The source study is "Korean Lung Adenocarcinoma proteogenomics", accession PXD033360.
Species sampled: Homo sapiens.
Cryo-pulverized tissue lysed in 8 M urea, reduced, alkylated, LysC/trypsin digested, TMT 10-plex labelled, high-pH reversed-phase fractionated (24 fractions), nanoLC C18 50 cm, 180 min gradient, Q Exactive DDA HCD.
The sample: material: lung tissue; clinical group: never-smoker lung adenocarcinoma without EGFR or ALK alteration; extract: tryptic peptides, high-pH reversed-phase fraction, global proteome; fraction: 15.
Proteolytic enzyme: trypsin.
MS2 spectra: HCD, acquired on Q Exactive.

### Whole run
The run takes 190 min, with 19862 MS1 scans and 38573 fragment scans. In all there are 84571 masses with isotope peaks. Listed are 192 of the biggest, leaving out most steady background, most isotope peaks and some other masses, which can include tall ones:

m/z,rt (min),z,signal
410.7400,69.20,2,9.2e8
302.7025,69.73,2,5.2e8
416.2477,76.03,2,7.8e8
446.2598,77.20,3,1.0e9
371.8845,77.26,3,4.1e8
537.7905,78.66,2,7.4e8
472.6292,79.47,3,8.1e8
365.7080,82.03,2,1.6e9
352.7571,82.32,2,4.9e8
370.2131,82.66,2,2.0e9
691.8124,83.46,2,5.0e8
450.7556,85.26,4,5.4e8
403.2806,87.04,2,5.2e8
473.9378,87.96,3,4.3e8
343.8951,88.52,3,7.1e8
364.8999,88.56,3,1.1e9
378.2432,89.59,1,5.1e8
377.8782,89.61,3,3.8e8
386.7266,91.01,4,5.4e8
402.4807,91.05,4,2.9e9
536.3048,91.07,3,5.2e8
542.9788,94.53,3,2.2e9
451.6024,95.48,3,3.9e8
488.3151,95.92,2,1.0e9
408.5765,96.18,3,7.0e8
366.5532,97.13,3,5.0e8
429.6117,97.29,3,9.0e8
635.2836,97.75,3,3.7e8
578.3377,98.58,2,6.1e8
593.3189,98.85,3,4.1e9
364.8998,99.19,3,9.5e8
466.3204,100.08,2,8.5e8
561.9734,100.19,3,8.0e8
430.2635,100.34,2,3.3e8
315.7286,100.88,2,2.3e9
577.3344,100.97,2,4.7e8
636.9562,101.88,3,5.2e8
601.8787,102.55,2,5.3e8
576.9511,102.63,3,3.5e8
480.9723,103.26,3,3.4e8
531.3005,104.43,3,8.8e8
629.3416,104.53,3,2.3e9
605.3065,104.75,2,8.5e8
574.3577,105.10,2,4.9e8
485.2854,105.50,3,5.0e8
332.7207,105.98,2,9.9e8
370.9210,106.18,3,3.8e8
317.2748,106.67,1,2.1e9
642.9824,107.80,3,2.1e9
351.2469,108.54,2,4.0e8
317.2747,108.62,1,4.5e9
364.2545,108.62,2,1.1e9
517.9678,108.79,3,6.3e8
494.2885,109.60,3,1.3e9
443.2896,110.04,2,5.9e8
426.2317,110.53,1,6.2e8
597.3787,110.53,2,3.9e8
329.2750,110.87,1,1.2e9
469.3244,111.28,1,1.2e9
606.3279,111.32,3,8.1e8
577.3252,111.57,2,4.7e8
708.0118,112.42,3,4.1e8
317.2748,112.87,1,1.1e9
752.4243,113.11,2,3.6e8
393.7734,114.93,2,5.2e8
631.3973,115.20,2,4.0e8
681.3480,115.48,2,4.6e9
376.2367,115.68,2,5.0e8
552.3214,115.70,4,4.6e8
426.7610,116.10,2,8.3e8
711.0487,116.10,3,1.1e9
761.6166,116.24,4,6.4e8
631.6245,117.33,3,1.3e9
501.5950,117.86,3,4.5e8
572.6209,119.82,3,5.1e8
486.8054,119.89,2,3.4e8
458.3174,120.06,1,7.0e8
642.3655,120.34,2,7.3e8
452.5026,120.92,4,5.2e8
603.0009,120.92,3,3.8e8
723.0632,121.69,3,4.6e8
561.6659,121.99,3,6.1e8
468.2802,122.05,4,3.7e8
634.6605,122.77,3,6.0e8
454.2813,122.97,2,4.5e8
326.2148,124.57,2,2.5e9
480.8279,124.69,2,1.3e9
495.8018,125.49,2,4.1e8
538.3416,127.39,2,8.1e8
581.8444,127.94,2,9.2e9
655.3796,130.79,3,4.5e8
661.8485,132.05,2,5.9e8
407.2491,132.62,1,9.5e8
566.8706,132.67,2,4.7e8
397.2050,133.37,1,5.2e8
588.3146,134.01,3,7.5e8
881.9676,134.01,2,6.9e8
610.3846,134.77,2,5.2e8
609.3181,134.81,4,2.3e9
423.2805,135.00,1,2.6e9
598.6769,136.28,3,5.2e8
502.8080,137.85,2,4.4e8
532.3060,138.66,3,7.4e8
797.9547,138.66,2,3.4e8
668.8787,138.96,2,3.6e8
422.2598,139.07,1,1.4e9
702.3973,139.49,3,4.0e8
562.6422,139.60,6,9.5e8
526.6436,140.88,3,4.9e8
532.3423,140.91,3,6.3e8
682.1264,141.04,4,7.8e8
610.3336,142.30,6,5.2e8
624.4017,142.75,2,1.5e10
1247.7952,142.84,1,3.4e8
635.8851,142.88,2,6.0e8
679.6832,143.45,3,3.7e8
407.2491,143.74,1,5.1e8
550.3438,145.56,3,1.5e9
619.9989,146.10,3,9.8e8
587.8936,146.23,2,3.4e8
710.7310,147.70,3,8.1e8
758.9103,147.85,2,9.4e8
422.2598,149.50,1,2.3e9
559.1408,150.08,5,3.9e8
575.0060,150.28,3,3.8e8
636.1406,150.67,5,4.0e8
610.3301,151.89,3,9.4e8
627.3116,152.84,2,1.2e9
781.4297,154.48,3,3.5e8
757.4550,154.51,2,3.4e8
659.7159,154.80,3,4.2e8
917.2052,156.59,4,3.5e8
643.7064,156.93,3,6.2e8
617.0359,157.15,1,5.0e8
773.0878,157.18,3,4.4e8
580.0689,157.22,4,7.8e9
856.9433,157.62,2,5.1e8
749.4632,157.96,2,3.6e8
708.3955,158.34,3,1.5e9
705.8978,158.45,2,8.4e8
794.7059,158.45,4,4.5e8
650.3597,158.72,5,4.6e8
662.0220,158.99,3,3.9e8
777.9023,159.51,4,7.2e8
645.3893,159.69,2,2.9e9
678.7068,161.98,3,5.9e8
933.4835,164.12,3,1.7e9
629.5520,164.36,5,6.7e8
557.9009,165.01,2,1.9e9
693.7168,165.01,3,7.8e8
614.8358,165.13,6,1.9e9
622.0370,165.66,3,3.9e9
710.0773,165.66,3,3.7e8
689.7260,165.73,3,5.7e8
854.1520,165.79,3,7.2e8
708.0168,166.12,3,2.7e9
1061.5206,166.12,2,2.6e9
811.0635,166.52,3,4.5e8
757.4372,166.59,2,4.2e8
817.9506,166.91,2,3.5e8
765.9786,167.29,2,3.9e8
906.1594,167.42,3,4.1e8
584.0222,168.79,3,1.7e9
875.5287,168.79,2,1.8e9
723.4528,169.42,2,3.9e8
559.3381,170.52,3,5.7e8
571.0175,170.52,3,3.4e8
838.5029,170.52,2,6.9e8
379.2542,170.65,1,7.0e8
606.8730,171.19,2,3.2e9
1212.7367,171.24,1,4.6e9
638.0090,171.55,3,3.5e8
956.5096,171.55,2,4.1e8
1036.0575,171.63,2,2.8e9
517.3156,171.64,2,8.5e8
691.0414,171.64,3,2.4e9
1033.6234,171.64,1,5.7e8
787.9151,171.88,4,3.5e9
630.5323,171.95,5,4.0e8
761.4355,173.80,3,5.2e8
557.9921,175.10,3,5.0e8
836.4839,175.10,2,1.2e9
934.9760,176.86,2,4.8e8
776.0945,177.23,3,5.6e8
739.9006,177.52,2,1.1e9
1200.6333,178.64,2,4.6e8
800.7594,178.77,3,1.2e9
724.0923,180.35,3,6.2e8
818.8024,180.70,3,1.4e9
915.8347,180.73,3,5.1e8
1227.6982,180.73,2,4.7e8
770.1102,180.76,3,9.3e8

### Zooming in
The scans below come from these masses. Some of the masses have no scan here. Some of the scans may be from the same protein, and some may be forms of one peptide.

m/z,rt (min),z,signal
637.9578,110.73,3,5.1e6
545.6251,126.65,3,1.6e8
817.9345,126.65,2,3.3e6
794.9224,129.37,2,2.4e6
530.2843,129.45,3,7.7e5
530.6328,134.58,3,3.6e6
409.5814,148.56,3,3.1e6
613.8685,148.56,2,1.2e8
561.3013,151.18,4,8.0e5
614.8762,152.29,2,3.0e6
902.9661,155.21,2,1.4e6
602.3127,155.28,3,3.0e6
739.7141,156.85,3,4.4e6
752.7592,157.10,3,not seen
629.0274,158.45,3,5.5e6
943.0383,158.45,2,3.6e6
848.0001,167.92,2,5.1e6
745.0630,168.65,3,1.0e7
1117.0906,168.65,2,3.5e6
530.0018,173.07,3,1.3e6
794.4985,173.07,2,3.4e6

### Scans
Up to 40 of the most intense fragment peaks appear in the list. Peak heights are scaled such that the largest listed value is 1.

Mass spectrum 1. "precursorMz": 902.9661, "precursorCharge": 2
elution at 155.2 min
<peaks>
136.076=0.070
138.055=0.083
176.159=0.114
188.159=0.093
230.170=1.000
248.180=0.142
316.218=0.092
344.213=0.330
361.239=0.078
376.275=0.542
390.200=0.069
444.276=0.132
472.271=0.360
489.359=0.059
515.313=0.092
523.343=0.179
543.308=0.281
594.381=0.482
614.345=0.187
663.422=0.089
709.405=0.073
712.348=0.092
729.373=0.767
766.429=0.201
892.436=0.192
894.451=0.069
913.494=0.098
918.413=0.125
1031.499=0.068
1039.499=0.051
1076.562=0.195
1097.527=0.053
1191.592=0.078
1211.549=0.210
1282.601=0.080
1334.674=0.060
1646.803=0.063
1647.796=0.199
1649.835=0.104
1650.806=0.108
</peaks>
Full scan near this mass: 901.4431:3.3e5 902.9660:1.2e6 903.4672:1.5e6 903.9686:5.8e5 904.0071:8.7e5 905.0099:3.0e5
Peptide matches:
#1 [TMT6plex]-NQAADYFGDAFK[TMT6plex] (confidence 0.99)
Source protein: Programmed cell death 6-interacting protein (PDCD6IP, Q8WUM4)
Fragment matches:
376.275 y1
523.343 y2
594.381 y3
709.405 y4
766.429 y5
913.494 y6
1076.562 y7
1191.592 y8
344.213 b1
472.271 b2
543.308 b3
614.345 b4
729.373 b5
892.436 b6
1039.499 b7
1211.549 b9
712.348 b5-NH3
316.218 a1
444.276 a2
515.313 a3
894.451 prec-NH3++
136.076 immonium Y
230.170 whole tag

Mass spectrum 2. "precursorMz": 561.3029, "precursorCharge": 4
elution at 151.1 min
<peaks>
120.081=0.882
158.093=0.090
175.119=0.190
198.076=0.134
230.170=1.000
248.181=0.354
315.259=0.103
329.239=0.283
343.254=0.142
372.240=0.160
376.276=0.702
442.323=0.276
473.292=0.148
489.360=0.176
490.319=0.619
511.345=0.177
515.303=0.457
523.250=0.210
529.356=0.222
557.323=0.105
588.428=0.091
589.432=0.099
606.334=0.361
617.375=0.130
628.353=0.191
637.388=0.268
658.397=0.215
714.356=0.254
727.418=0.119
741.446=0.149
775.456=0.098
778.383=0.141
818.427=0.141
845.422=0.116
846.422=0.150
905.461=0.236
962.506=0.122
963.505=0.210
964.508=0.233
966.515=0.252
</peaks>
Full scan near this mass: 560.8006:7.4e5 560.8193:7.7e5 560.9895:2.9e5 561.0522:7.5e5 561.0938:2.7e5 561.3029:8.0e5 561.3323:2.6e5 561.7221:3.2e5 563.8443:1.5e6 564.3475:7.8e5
Peptide matches:
#1 [TMT6plex]-VLSEC[Carbamidomethyl]SPLM[Oxidation]NDIFNK[TMT6plex] at M+1 (confidence 0.70)
#2 [TMT6plex]-VLSEC[Carbamidomethyl]SP[Oxidation]LMNDIFNK[TMT6plex] at M+1 (confidence 0.15)
The fragments leave the site open.
Source protein: Coatomer subunit beta (COPB1, P53618)
Fragment matches, assuming the first:
376.276 y1
490.319 y2
637.388 y3
329.239 b1
442.323 b2
529.356 b3
658.397 b4
818.427 b5
905.461 b6
473.292 y2-NH3
962.506 y6-NH3
511.345 b3-H2O
120.081 immonium F
230.170 whole tag
963.505 y6-NH3 isotope
964.508 y6-NH3 2nd isotope

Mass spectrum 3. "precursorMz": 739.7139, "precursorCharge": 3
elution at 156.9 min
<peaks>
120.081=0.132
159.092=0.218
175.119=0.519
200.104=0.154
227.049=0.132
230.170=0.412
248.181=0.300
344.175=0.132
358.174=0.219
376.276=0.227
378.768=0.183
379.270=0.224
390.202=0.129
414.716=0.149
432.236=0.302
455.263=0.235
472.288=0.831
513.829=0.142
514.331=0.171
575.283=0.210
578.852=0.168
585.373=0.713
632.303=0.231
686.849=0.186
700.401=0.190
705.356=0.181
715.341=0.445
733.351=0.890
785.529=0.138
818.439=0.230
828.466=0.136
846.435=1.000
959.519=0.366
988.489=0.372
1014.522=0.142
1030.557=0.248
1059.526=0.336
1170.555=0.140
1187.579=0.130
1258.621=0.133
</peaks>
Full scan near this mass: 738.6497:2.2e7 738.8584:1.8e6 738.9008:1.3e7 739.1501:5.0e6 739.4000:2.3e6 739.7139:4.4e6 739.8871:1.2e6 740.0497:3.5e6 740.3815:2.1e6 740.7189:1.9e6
Peptide matches:
#1 [TMT6plex]-C[Carbamidomethyl]GQGTLLAQAC[Carbamidomethyl]QDLPSIR (confidence 0.99)
Source protein: RNA polymerase II-associated protein 1 (RPAP1, Q9BWH6)
Fragment matches:
175.119 y1
472.288 y4
585.373 y5
700.401 y6
828.466 y7
988.489 y8
1059.526 y9
1187.579 y10
1258.621 y11
390.202 b1
575.283 b3
632.303 b4
733.351 b5
846.435 b6
959.519 b7
1030.557 b8
455.263 y4-NH3
1170.555 y10-NH3
715.341 b5-H2O
705.356 a5
818.439 a6
200.104 int AQ
230.170 whole tag

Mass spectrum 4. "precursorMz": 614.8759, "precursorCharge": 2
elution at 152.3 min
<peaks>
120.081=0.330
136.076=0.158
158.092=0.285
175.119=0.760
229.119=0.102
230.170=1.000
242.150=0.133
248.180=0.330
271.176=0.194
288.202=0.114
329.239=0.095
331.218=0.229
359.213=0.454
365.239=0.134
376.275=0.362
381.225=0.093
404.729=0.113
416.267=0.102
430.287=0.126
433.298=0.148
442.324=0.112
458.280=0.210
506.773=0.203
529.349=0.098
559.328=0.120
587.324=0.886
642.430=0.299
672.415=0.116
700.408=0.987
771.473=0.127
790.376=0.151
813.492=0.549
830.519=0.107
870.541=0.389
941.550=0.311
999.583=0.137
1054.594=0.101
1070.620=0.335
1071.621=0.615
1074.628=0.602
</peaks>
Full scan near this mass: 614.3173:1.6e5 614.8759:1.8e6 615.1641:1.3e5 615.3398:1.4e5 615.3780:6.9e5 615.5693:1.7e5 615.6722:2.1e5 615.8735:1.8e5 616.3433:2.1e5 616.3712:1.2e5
Peptide matches:
#1 [TMT6plex]-EVELLQLR (confidence 0.99)
Source protein: 5-azacytidine-induced protein 2 (AZI2, Q9H6S1)
Fragment matches:
175.119 y1
288.202 y2
529.349 y4
642.430 y5
771.473 y6
870.541 y7
359.213 b1
458.280 b2
587.324 b3
700.408 b4
813.492 b5
941.550 b6
158.092 y1-NH3
271.176 y2-NH3
331.218 a1
430.287 a2
559.328 a3
672.415 a4
229.119 int VE
242.150 int LQ
230.170 whole tag

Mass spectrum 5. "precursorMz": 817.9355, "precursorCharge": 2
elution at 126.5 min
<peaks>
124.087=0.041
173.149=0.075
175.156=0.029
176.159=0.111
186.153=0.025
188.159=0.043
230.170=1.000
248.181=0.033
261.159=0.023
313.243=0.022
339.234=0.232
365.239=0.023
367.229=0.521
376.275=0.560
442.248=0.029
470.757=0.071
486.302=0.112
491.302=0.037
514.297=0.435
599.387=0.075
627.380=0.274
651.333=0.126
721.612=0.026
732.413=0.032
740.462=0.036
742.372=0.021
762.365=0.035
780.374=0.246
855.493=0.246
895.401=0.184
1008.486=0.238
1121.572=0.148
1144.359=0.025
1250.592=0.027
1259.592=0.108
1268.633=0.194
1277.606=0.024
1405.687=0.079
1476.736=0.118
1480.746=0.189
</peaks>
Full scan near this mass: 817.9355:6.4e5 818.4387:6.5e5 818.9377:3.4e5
Peptide matches:
#1 [TMT6plex]-HFILDEC[Carbamidomethyl]DK[TMT6plex] (confidence 0.99)
Source protein: Spliceosome RNA helicase DDX39B (DDX39B, Q13838)
Fragment matches:
376.275 y1
491.302 y2
651.333 y3
780.374 y4
895.401 y5
1008.486 y6
1121.572 y7
1268.633 y8
367.229 b1
514.297 b2
627.380 b3
740.462 b4
855.493 b5
1259.592 b8
762.365 y4-H2O
339.234 a1
486.302 a2
599.387 a3
261.159 int FI
230.170 whole tag

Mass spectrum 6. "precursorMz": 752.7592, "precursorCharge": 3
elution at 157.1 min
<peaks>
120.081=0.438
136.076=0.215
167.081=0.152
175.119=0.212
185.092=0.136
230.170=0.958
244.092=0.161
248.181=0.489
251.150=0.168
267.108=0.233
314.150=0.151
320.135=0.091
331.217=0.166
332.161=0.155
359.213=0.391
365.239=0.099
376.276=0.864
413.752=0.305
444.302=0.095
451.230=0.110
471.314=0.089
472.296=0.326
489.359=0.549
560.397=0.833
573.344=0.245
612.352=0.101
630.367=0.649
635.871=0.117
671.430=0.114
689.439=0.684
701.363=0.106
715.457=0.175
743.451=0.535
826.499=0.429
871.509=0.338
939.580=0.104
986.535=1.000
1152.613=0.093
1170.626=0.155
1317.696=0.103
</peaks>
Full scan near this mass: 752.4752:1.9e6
Peptide matches:
#1 [TMT6plex]-EITGIQDPSFLHEALK[TMT6plex] (confidence 0.99)
Source protein: Ubiquitin carboxyl-terminal hydrolase 28 (USP28, Q96RU2)
Fragment matches:
376.276 y1
489.359 y2
560.397 y3
689.439 y4
826.499 y5
413.752 y5++
939.580 y6
635.871 y9++
359.213 b1
472.296 b2
573.344 b3
630.367 b4
743.451 b5
871.509 b6
986.535 b7
1170.626 b9
1317.696 b10
671.430 y4-H2O
612.352 b4-H2O
1152.613 b9-H2O
331.217 a1
444.302 a2
715.457 a5
167.081 int PS-H2O
185.092 int PS
244.092 int QD
251.150 int LH
267.108 int HE
314.150 int PSF-H2O
332.161 int PSF
451.230 int LHEA
120.081 immonium F
230.170 whole tag

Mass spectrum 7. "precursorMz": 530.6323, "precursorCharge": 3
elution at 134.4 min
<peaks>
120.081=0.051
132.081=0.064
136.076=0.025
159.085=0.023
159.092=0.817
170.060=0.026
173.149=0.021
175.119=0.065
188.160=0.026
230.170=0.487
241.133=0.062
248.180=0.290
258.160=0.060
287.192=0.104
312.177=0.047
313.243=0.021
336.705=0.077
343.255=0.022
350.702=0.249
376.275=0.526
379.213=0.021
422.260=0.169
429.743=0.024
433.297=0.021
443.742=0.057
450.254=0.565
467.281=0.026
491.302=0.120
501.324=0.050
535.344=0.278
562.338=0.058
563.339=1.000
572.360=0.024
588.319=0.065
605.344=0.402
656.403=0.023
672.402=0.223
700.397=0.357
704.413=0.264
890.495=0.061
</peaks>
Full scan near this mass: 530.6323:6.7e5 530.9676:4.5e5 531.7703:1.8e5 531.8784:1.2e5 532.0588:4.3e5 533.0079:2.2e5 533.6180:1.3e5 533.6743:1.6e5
Peptide matches:
#1 [TMT6plex]-GYLHWVNDK[TMT6plex] (confidence 0.99)
Source protein: Phosphatidate phosphatase LPIN2 (LPIN2, Q92539)
Fragment matches:
376.275 y1
491.302 y2
605.344 y3
704.413 y4
890.495 y5
287.192 b1
450.254 b2
563.339 b3
700.397 b4
350.702 b4++
443.742 b5++
588.319 y3-NH3
422.260 a2
535.344 a3
672.402 a4
136.076 immonium Y
159.092 immonium W
230.170 whole tag

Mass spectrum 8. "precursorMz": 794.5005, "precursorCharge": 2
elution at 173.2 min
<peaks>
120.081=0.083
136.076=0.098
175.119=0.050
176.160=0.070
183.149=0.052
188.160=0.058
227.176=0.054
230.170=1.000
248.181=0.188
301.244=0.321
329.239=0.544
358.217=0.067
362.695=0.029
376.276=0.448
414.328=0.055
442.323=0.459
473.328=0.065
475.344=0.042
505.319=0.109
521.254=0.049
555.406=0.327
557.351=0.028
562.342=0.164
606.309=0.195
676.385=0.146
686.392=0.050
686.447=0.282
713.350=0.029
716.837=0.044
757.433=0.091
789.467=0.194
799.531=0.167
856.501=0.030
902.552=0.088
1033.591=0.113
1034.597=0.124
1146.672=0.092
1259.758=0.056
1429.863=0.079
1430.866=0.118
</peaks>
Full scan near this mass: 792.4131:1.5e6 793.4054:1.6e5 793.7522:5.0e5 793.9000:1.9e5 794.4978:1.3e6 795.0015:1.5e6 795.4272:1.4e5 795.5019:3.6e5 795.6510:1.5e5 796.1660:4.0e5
Peptide matches:
#1 [TMT6plex]-VIIMILNGEK[TMT6plex] (confidence 0.99)
Source protein: Coatomer subunit beta (COPB1, P53618)
Fragment matches:
376.276 y1
505.319 y2
562.342 y3
676.385 y4
789.467 y5
902.552 y6
1033.591 y7
1146.672 y8
1259.758 y9
329.239 b1
442.323 b2
555.406 b3
686.447 b4
799.531 b5
301.244 a1
414.328 a2
227.176 int II
358.217 int IIM
230.170 whole tag
1034.597 y7 isotope

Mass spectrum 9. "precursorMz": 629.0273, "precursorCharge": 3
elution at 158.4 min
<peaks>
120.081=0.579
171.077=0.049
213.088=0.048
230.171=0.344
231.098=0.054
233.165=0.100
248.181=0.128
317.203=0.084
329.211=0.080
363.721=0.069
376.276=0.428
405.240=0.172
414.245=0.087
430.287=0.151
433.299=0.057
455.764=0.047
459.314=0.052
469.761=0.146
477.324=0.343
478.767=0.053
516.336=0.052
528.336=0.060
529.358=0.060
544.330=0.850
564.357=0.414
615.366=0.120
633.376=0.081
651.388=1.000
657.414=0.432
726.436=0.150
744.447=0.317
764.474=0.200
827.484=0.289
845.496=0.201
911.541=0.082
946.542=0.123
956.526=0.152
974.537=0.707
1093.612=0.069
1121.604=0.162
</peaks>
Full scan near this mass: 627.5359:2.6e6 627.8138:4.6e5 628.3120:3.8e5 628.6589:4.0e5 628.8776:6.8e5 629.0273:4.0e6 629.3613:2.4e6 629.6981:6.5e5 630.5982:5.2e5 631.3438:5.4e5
Peptide matches:
#1 [TMT6plex]-SLNLSTEFISSTK[TMT6plex] (confidence 0.99)
Source protein: Serpin B5 (SERPINB5, P36952)
Fragment matches:
376.276 y1
477.324 y2
564.357 y3
651.388 y4
764.474 y5
911.541 y6
317.203 b1
430.287 b2
544.330 b3
657.414 b4
744.447 b5
845.496 b6
974.537 b7
1121.604 b8
459.314 y2-H2O
633.376 y4-H2O
726.436 b5-H2O
827.484 b6-H2O
956.526 b7-H2O
516.336 a3
946.542 a7
1093.612 a8
213.088 int TE-H2O
231.098 int TE
120.081 immonium F
230.171 whole tag

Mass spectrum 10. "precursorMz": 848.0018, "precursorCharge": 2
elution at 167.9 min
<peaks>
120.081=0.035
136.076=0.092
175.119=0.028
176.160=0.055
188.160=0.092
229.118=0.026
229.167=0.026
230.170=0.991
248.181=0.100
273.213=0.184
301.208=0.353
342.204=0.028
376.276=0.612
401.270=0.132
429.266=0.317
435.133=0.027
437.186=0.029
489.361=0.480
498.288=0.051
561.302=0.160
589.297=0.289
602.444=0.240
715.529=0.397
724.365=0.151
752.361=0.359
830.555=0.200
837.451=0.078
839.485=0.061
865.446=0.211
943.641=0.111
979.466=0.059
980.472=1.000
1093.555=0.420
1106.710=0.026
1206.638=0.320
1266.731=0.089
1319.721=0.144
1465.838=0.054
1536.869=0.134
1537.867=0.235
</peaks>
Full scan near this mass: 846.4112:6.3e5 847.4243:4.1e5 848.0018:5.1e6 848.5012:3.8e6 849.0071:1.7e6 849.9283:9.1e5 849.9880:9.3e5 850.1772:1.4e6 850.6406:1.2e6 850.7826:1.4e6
Peptide matches:
#1 [TMT6plex]-AQC[Carbamidomethyl]YIDLIIK[TMT6plex] (confidence 0.99)
Source protein: Coatomer subunit beta (COPB1, P53618)
Fragment matches:
376.276 y1
489.361 y2
602.444 y3
715.529 y4
830.555 y5
943.641 y6
1106.710 y7
1266.731 y8
301.208 b1
429.266 b2
589.297 b3
752.361 b4
865.446 b5
980.472 b6
1093.555 b7
1206.638 b8
1319.721 b9
273.213 a1
401.270 a2
561.302 a3
724.365 a4
837.451 a5
839.485 prec-NH3++
229.118 int ID
342.204 int IDL
437.186 int C[Carbamidomethyl]YI
136.076 immonium Y
230.170 whole tag

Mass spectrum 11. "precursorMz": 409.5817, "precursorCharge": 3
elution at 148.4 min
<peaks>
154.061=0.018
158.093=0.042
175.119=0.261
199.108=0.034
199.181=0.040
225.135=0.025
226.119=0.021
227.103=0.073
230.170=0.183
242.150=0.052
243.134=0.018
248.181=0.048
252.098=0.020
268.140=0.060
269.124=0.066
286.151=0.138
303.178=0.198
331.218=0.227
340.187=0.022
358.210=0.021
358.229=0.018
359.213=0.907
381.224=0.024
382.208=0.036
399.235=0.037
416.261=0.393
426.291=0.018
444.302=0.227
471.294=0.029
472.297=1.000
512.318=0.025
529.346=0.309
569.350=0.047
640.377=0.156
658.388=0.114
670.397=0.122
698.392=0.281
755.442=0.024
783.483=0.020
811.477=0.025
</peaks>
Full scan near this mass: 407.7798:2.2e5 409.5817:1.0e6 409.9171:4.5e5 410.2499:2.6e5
Peptide matches:
#1 [TMT6plex]-ELPELLQR (confidence 0.99)
Source protein: Programmed cell death 6-interacting protein (PDCD6IP, Q8WUM4)
Fragment matches:
175.119 y1
303.178 y2
416.261 y3
529.346 y4
658.388 y5
755.442 y6
359.213 b1
472.297 b2
569.350 b3
698.392 b4
811.477 b5
158.093 y1-NH3
286.151 y2-NH3
399.235 y3-NH3
512.318 y4-NH3
640.377 y5-H2O
331.218 a1
444.302 a2
670.397 a4
783.483 a5
199.108 int PE-CO
227.103 int PE
242.150 int LQ
243.134 int EL
340.187 int LPE
230.170 whole tag

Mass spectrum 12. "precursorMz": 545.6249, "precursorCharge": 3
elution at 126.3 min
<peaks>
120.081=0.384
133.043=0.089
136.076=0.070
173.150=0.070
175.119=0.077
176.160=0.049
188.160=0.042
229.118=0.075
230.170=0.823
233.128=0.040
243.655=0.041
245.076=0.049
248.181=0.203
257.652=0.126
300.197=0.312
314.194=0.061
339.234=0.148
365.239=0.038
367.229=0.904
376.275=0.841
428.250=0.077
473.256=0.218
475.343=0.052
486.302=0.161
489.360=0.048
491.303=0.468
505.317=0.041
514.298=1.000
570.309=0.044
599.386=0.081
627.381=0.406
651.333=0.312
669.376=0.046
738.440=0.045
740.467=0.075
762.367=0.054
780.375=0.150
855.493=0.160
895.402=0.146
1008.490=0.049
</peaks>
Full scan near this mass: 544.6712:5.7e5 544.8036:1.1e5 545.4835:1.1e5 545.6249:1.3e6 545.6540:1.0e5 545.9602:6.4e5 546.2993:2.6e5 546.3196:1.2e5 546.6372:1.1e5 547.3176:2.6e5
Same neutral mass as scan 5, at another charge and at about the same time. The peaks in common include scan 5's b4, b5, y1, y2, y3, y4, y5 and y6.
Peptide matches:
#1 [TMT6plex]-HFILDEC[Carbamidomethyl]DK[TMT6plex] (confidence 0.99)
Source protein: Spliceosome RNA helicase DDX39B (DDX39B, Q13838)
Fragment matches:
376.275 y1
491.303 y2
651.333 y3
780.375 y4
895.402 y5
1008.490 y6
367.229 b1
514.298 b2
257.652 b2++
627.381 b3
314.194 b3++
740.467 b4
855.493 b5
428.250 b5++
762.367 y4-H2O
339.234 a1
486.302 a2
599.386 a3
229.118 int LD
245.076 int DE
120.081 immonium F
133.043 immonium C(cam)
230.170 whole tag

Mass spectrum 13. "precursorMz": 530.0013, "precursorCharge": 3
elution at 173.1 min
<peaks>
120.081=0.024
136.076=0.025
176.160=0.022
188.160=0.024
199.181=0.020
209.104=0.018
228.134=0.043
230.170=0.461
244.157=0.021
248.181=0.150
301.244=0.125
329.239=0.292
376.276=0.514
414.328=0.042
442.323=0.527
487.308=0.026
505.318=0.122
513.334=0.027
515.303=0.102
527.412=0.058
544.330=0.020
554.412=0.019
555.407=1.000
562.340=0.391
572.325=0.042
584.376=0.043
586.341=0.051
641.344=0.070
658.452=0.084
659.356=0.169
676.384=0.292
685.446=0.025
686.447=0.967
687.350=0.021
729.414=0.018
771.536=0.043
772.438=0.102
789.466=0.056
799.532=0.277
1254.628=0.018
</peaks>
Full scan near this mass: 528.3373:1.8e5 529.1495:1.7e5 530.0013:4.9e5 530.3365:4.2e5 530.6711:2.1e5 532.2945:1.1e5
Same neutral mass as scan 8, at another charge and at about the same time. Recurring here: that scan's b3, b4, b5, y1, y2, y3, y4 and y5.
Peptide matches:
#1 [TMT6plex]-VIIMILNGEK[TMT6plex] (confidence 0.99)
Source protein: Coatomer subunit beta (COPB1, P53618)
Fragment matches:
376.276 y1
505.318 y2
562.340 y3
676.384 y4
789.466 y5
329.239 b1
442.323 b2
555.407 b3
686.447 b4
799.532 b5
487.308 y2-H2O
244.157 y2-H2O++
544.330 y3-H2O
659.356 y4-NH3
772.438 y5-NH3
301.244 a1
414.328 a2
527.412 a3
658.452 a4
771.536 a5
228.134 int LN
230.170 whole tag

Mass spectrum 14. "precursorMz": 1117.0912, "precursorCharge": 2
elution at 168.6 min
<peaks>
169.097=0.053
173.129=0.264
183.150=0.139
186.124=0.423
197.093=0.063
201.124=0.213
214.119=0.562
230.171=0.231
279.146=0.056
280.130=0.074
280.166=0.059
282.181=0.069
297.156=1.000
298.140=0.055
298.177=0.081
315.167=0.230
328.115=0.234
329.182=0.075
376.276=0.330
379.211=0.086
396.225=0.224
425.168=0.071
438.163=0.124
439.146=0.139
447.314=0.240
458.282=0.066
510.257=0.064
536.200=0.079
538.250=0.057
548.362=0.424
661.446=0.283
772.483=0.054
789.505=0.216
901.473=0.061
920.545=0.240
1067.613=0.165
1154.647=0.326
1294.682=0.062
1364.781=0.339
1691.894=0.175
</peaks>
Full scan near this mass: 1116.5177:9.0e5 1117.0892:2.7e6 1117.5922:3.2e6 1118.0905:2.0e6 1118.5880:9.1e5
Peptide matches:
#1 NVTVQPDDPISFMQLTAK[TMT6plex] (confidence 0.99)
Source protein: Coatomer subunit beta (COPB1, P53618)
Fragment matches:
376.276 y1
447.314 y2
548.362 y3
661.446 y4
789.505 y5
920.545 y6
1067.613 y7
1154.647 y8
1364.781 y10
1691.894 y13
214.119 b2
315.167 b3
772.483 y5-NH3
901.473 y14-H2O++
197.093 b2-NH3
297.156 b3-H2O
298.140 b3-NH3
396.225 b4-H2O
186.124 a2
173.129 int VT-CO
201.124 int VT
280.166 int PIS-H2O
298.177 int PIS
328.115 int PDD
329.182 int TVQ
425.168 int PDDP
538.250 int PDDPI
230.171 whole tag

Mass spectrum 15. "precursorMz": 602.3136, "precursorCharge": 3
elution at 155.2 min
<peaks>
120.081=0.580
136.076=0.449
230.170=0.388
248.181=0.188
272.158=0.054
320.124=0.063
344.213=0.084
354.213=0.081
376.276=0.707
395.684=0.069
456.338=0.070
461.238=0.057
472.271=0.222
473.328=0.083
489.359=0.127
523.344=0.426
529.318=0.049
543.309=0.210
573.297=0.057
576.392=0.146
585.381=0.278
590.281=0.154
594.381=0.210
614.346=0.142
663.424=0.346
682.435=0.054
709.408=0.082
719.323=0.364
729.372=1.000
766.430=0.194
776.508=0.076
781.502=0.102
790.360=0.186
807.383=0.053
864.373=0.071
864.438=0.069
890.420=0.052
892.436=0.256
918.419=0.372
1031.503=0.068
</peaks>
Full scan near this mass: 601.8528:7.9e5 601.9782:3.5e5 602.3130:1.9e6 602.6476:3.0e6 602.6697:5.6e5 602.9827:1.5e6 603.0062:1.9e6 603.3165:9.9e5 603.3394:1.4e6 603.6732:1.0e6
The same neutral mass as scan 1, in a different charge state and at about the same time. Recurring here: that scan's b4, b5, b6, y1, y2, y3, y4 and y5.
Peptide matches:
#1 [TMT6plex]-NQAADYFGDAFK[TMT6plex] (confidence 0.99)
Source protein: Programmed cell death 6-interacting protein (PDCD6IP, Q8WUM4)
Fragment matches:
376.276 y1
523.344 y2
594.381 y3
709.408 y4
766.430 y5
344.213 b1
472.271 b2
543.309 b3
614.346 b4
729.372 b5
892.436 b6
864.438 a6
320.124 int FGD
120.081 immonium F
136.076 immonium Y
230.170 whole tag

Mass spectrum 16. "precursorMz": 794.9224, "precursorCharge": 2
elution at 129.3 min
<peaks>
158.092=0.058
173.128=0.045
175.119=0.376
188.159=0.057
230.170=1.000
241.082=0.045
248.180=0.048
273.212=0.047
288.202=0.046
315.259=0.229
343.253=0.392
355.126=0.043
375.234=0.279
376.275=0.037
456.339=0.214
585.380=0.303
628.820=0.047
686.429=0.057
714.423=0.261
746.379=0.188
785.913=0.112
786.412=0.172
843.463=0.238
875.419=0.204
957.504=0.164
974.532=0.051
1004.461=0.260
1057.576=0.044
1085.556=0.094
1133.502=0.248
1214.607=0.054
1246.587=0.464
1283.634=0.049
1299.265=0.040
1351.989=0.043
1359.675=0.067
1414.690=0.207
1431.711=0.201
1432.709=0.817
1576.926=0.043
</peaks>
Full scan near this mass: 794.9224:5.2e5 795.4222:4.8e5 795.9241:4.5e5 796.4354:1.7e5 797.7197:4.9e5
Peptide matches:
#1 [TMT6plex]-LLEEENQESLR (confidence 0.99)
Source protein: Nestin (NES, P48681)
Fragment matches:
175.119 y1
288.202 y2
375.234 y3
746.379 y6
875.419 y7
1004.461 y8
1133.502 y9
1246.587 y10
343.253 b1
456.339 b2
585.380 b3
714.423 b4
843.463 b5
957.504 b6
1085.556 b7
1214.607 b8
158.092 y1-NH3
1283.634 b9-H2O
315.259 a1
686.429 a4
1057.576 a7
785.913 prec-H2O++
786.412 prec-NH3++
230.170 whole tag

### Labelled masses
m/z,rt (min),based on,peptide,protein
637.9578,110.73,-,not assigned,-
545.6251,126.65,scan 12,[TMT6plex]-HFILDEC[Carbamidomethyl]DK[TMT6plex],DDX39B
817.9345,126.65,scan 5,[TMT6plex]-HFILDEC[Carbamidomethyl]DK[TMT6plex],DDX39B
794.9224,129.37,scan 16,[TMT6plex]-LLEEENQESLR,NES
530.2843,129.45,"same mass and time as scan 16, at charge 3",[TMT6plex]-LLEEENQESLR,NES
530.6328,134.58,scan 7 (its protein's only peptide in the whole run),[TMT6plex]-GYLHWVNDK[TMT6plex],LPIN2 (rests on one peptide)
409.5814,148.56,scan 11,[TMT6plex]-ELPELLQR,PDCD6IP
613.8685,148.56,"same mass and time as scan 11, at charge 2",[TMT6plex]-ELPELLQR,PDCD6IP
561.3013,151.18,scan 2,[TMT6plex]-VLSEC[Carbamidomethyl]SPLM[Oxidation]NDIFNK[TMT6plex] at M+1 (site uncertain),COPB1
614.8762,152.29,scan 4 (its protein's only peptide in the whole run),[TMT6plex]-EVELLQLR,AZI2 (rests on one peptide)
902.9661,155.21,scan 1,[TMT6plex]-NQAADYFGDAFK[TMT6plex],PDCD6IP
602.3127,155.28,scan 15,[TMT6plex]-NQAADYFGDAFK[TMT6plex],PDCD6IP
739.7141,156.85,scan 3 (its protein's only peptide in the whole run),[TMT6plex]-C[Carbamidomethyl]GQGTLLAQAC[Carbamidomethyl]QDLPSIR,RPAP1 (rests on one peptide)
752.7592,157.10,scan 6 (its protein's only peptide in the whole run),[TMT6plex]-EITGIQDPSFLHEALK[TMT6plex],USP28 (rests on one peptide)
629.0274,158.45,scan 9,[TMT6plex]-SLNLSTEFISSTK[TMT6plex],SERPINB5
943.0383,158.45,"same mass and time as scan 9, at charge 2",[TMT6plex]-SLNLSTEFISSTK[TMT6plex],SERPINB5
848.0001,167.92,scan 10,[TMT6plex]-AQC[Carbamidomethyl]YIDLIIK[TMT6plex],COPB1
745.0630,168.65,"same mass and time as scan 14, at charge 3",NVTVQPDDPISFMQLTAK[TMT6plex],COPB1
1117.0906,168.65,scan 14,NVTVQPDDPISFMQLTAK[TMT6plex],COPB1
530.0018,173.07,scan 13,[TMT6plex]-VIIMILNGEK[TMT6plex],COPB1
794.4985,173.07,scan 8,[TMT6plex]-VIIMILNGEK[TMT6plex],COPB1

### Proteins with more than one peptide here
- Scans 1, 11 and 15: 2 peptides of Programmed cell death 6-interacting protein (PDCD6IP, Q8WUM4). These scans cover residues 218-229 and 439-446 of its 868 residues.
- Scans 2, 8, 10, 13 and 14: 4 peptides of Coatomer subunit beta (COPB1, P53618). These scans cover residues 45-54, 282-291, 619-633 and 662-679 of its 953 residues.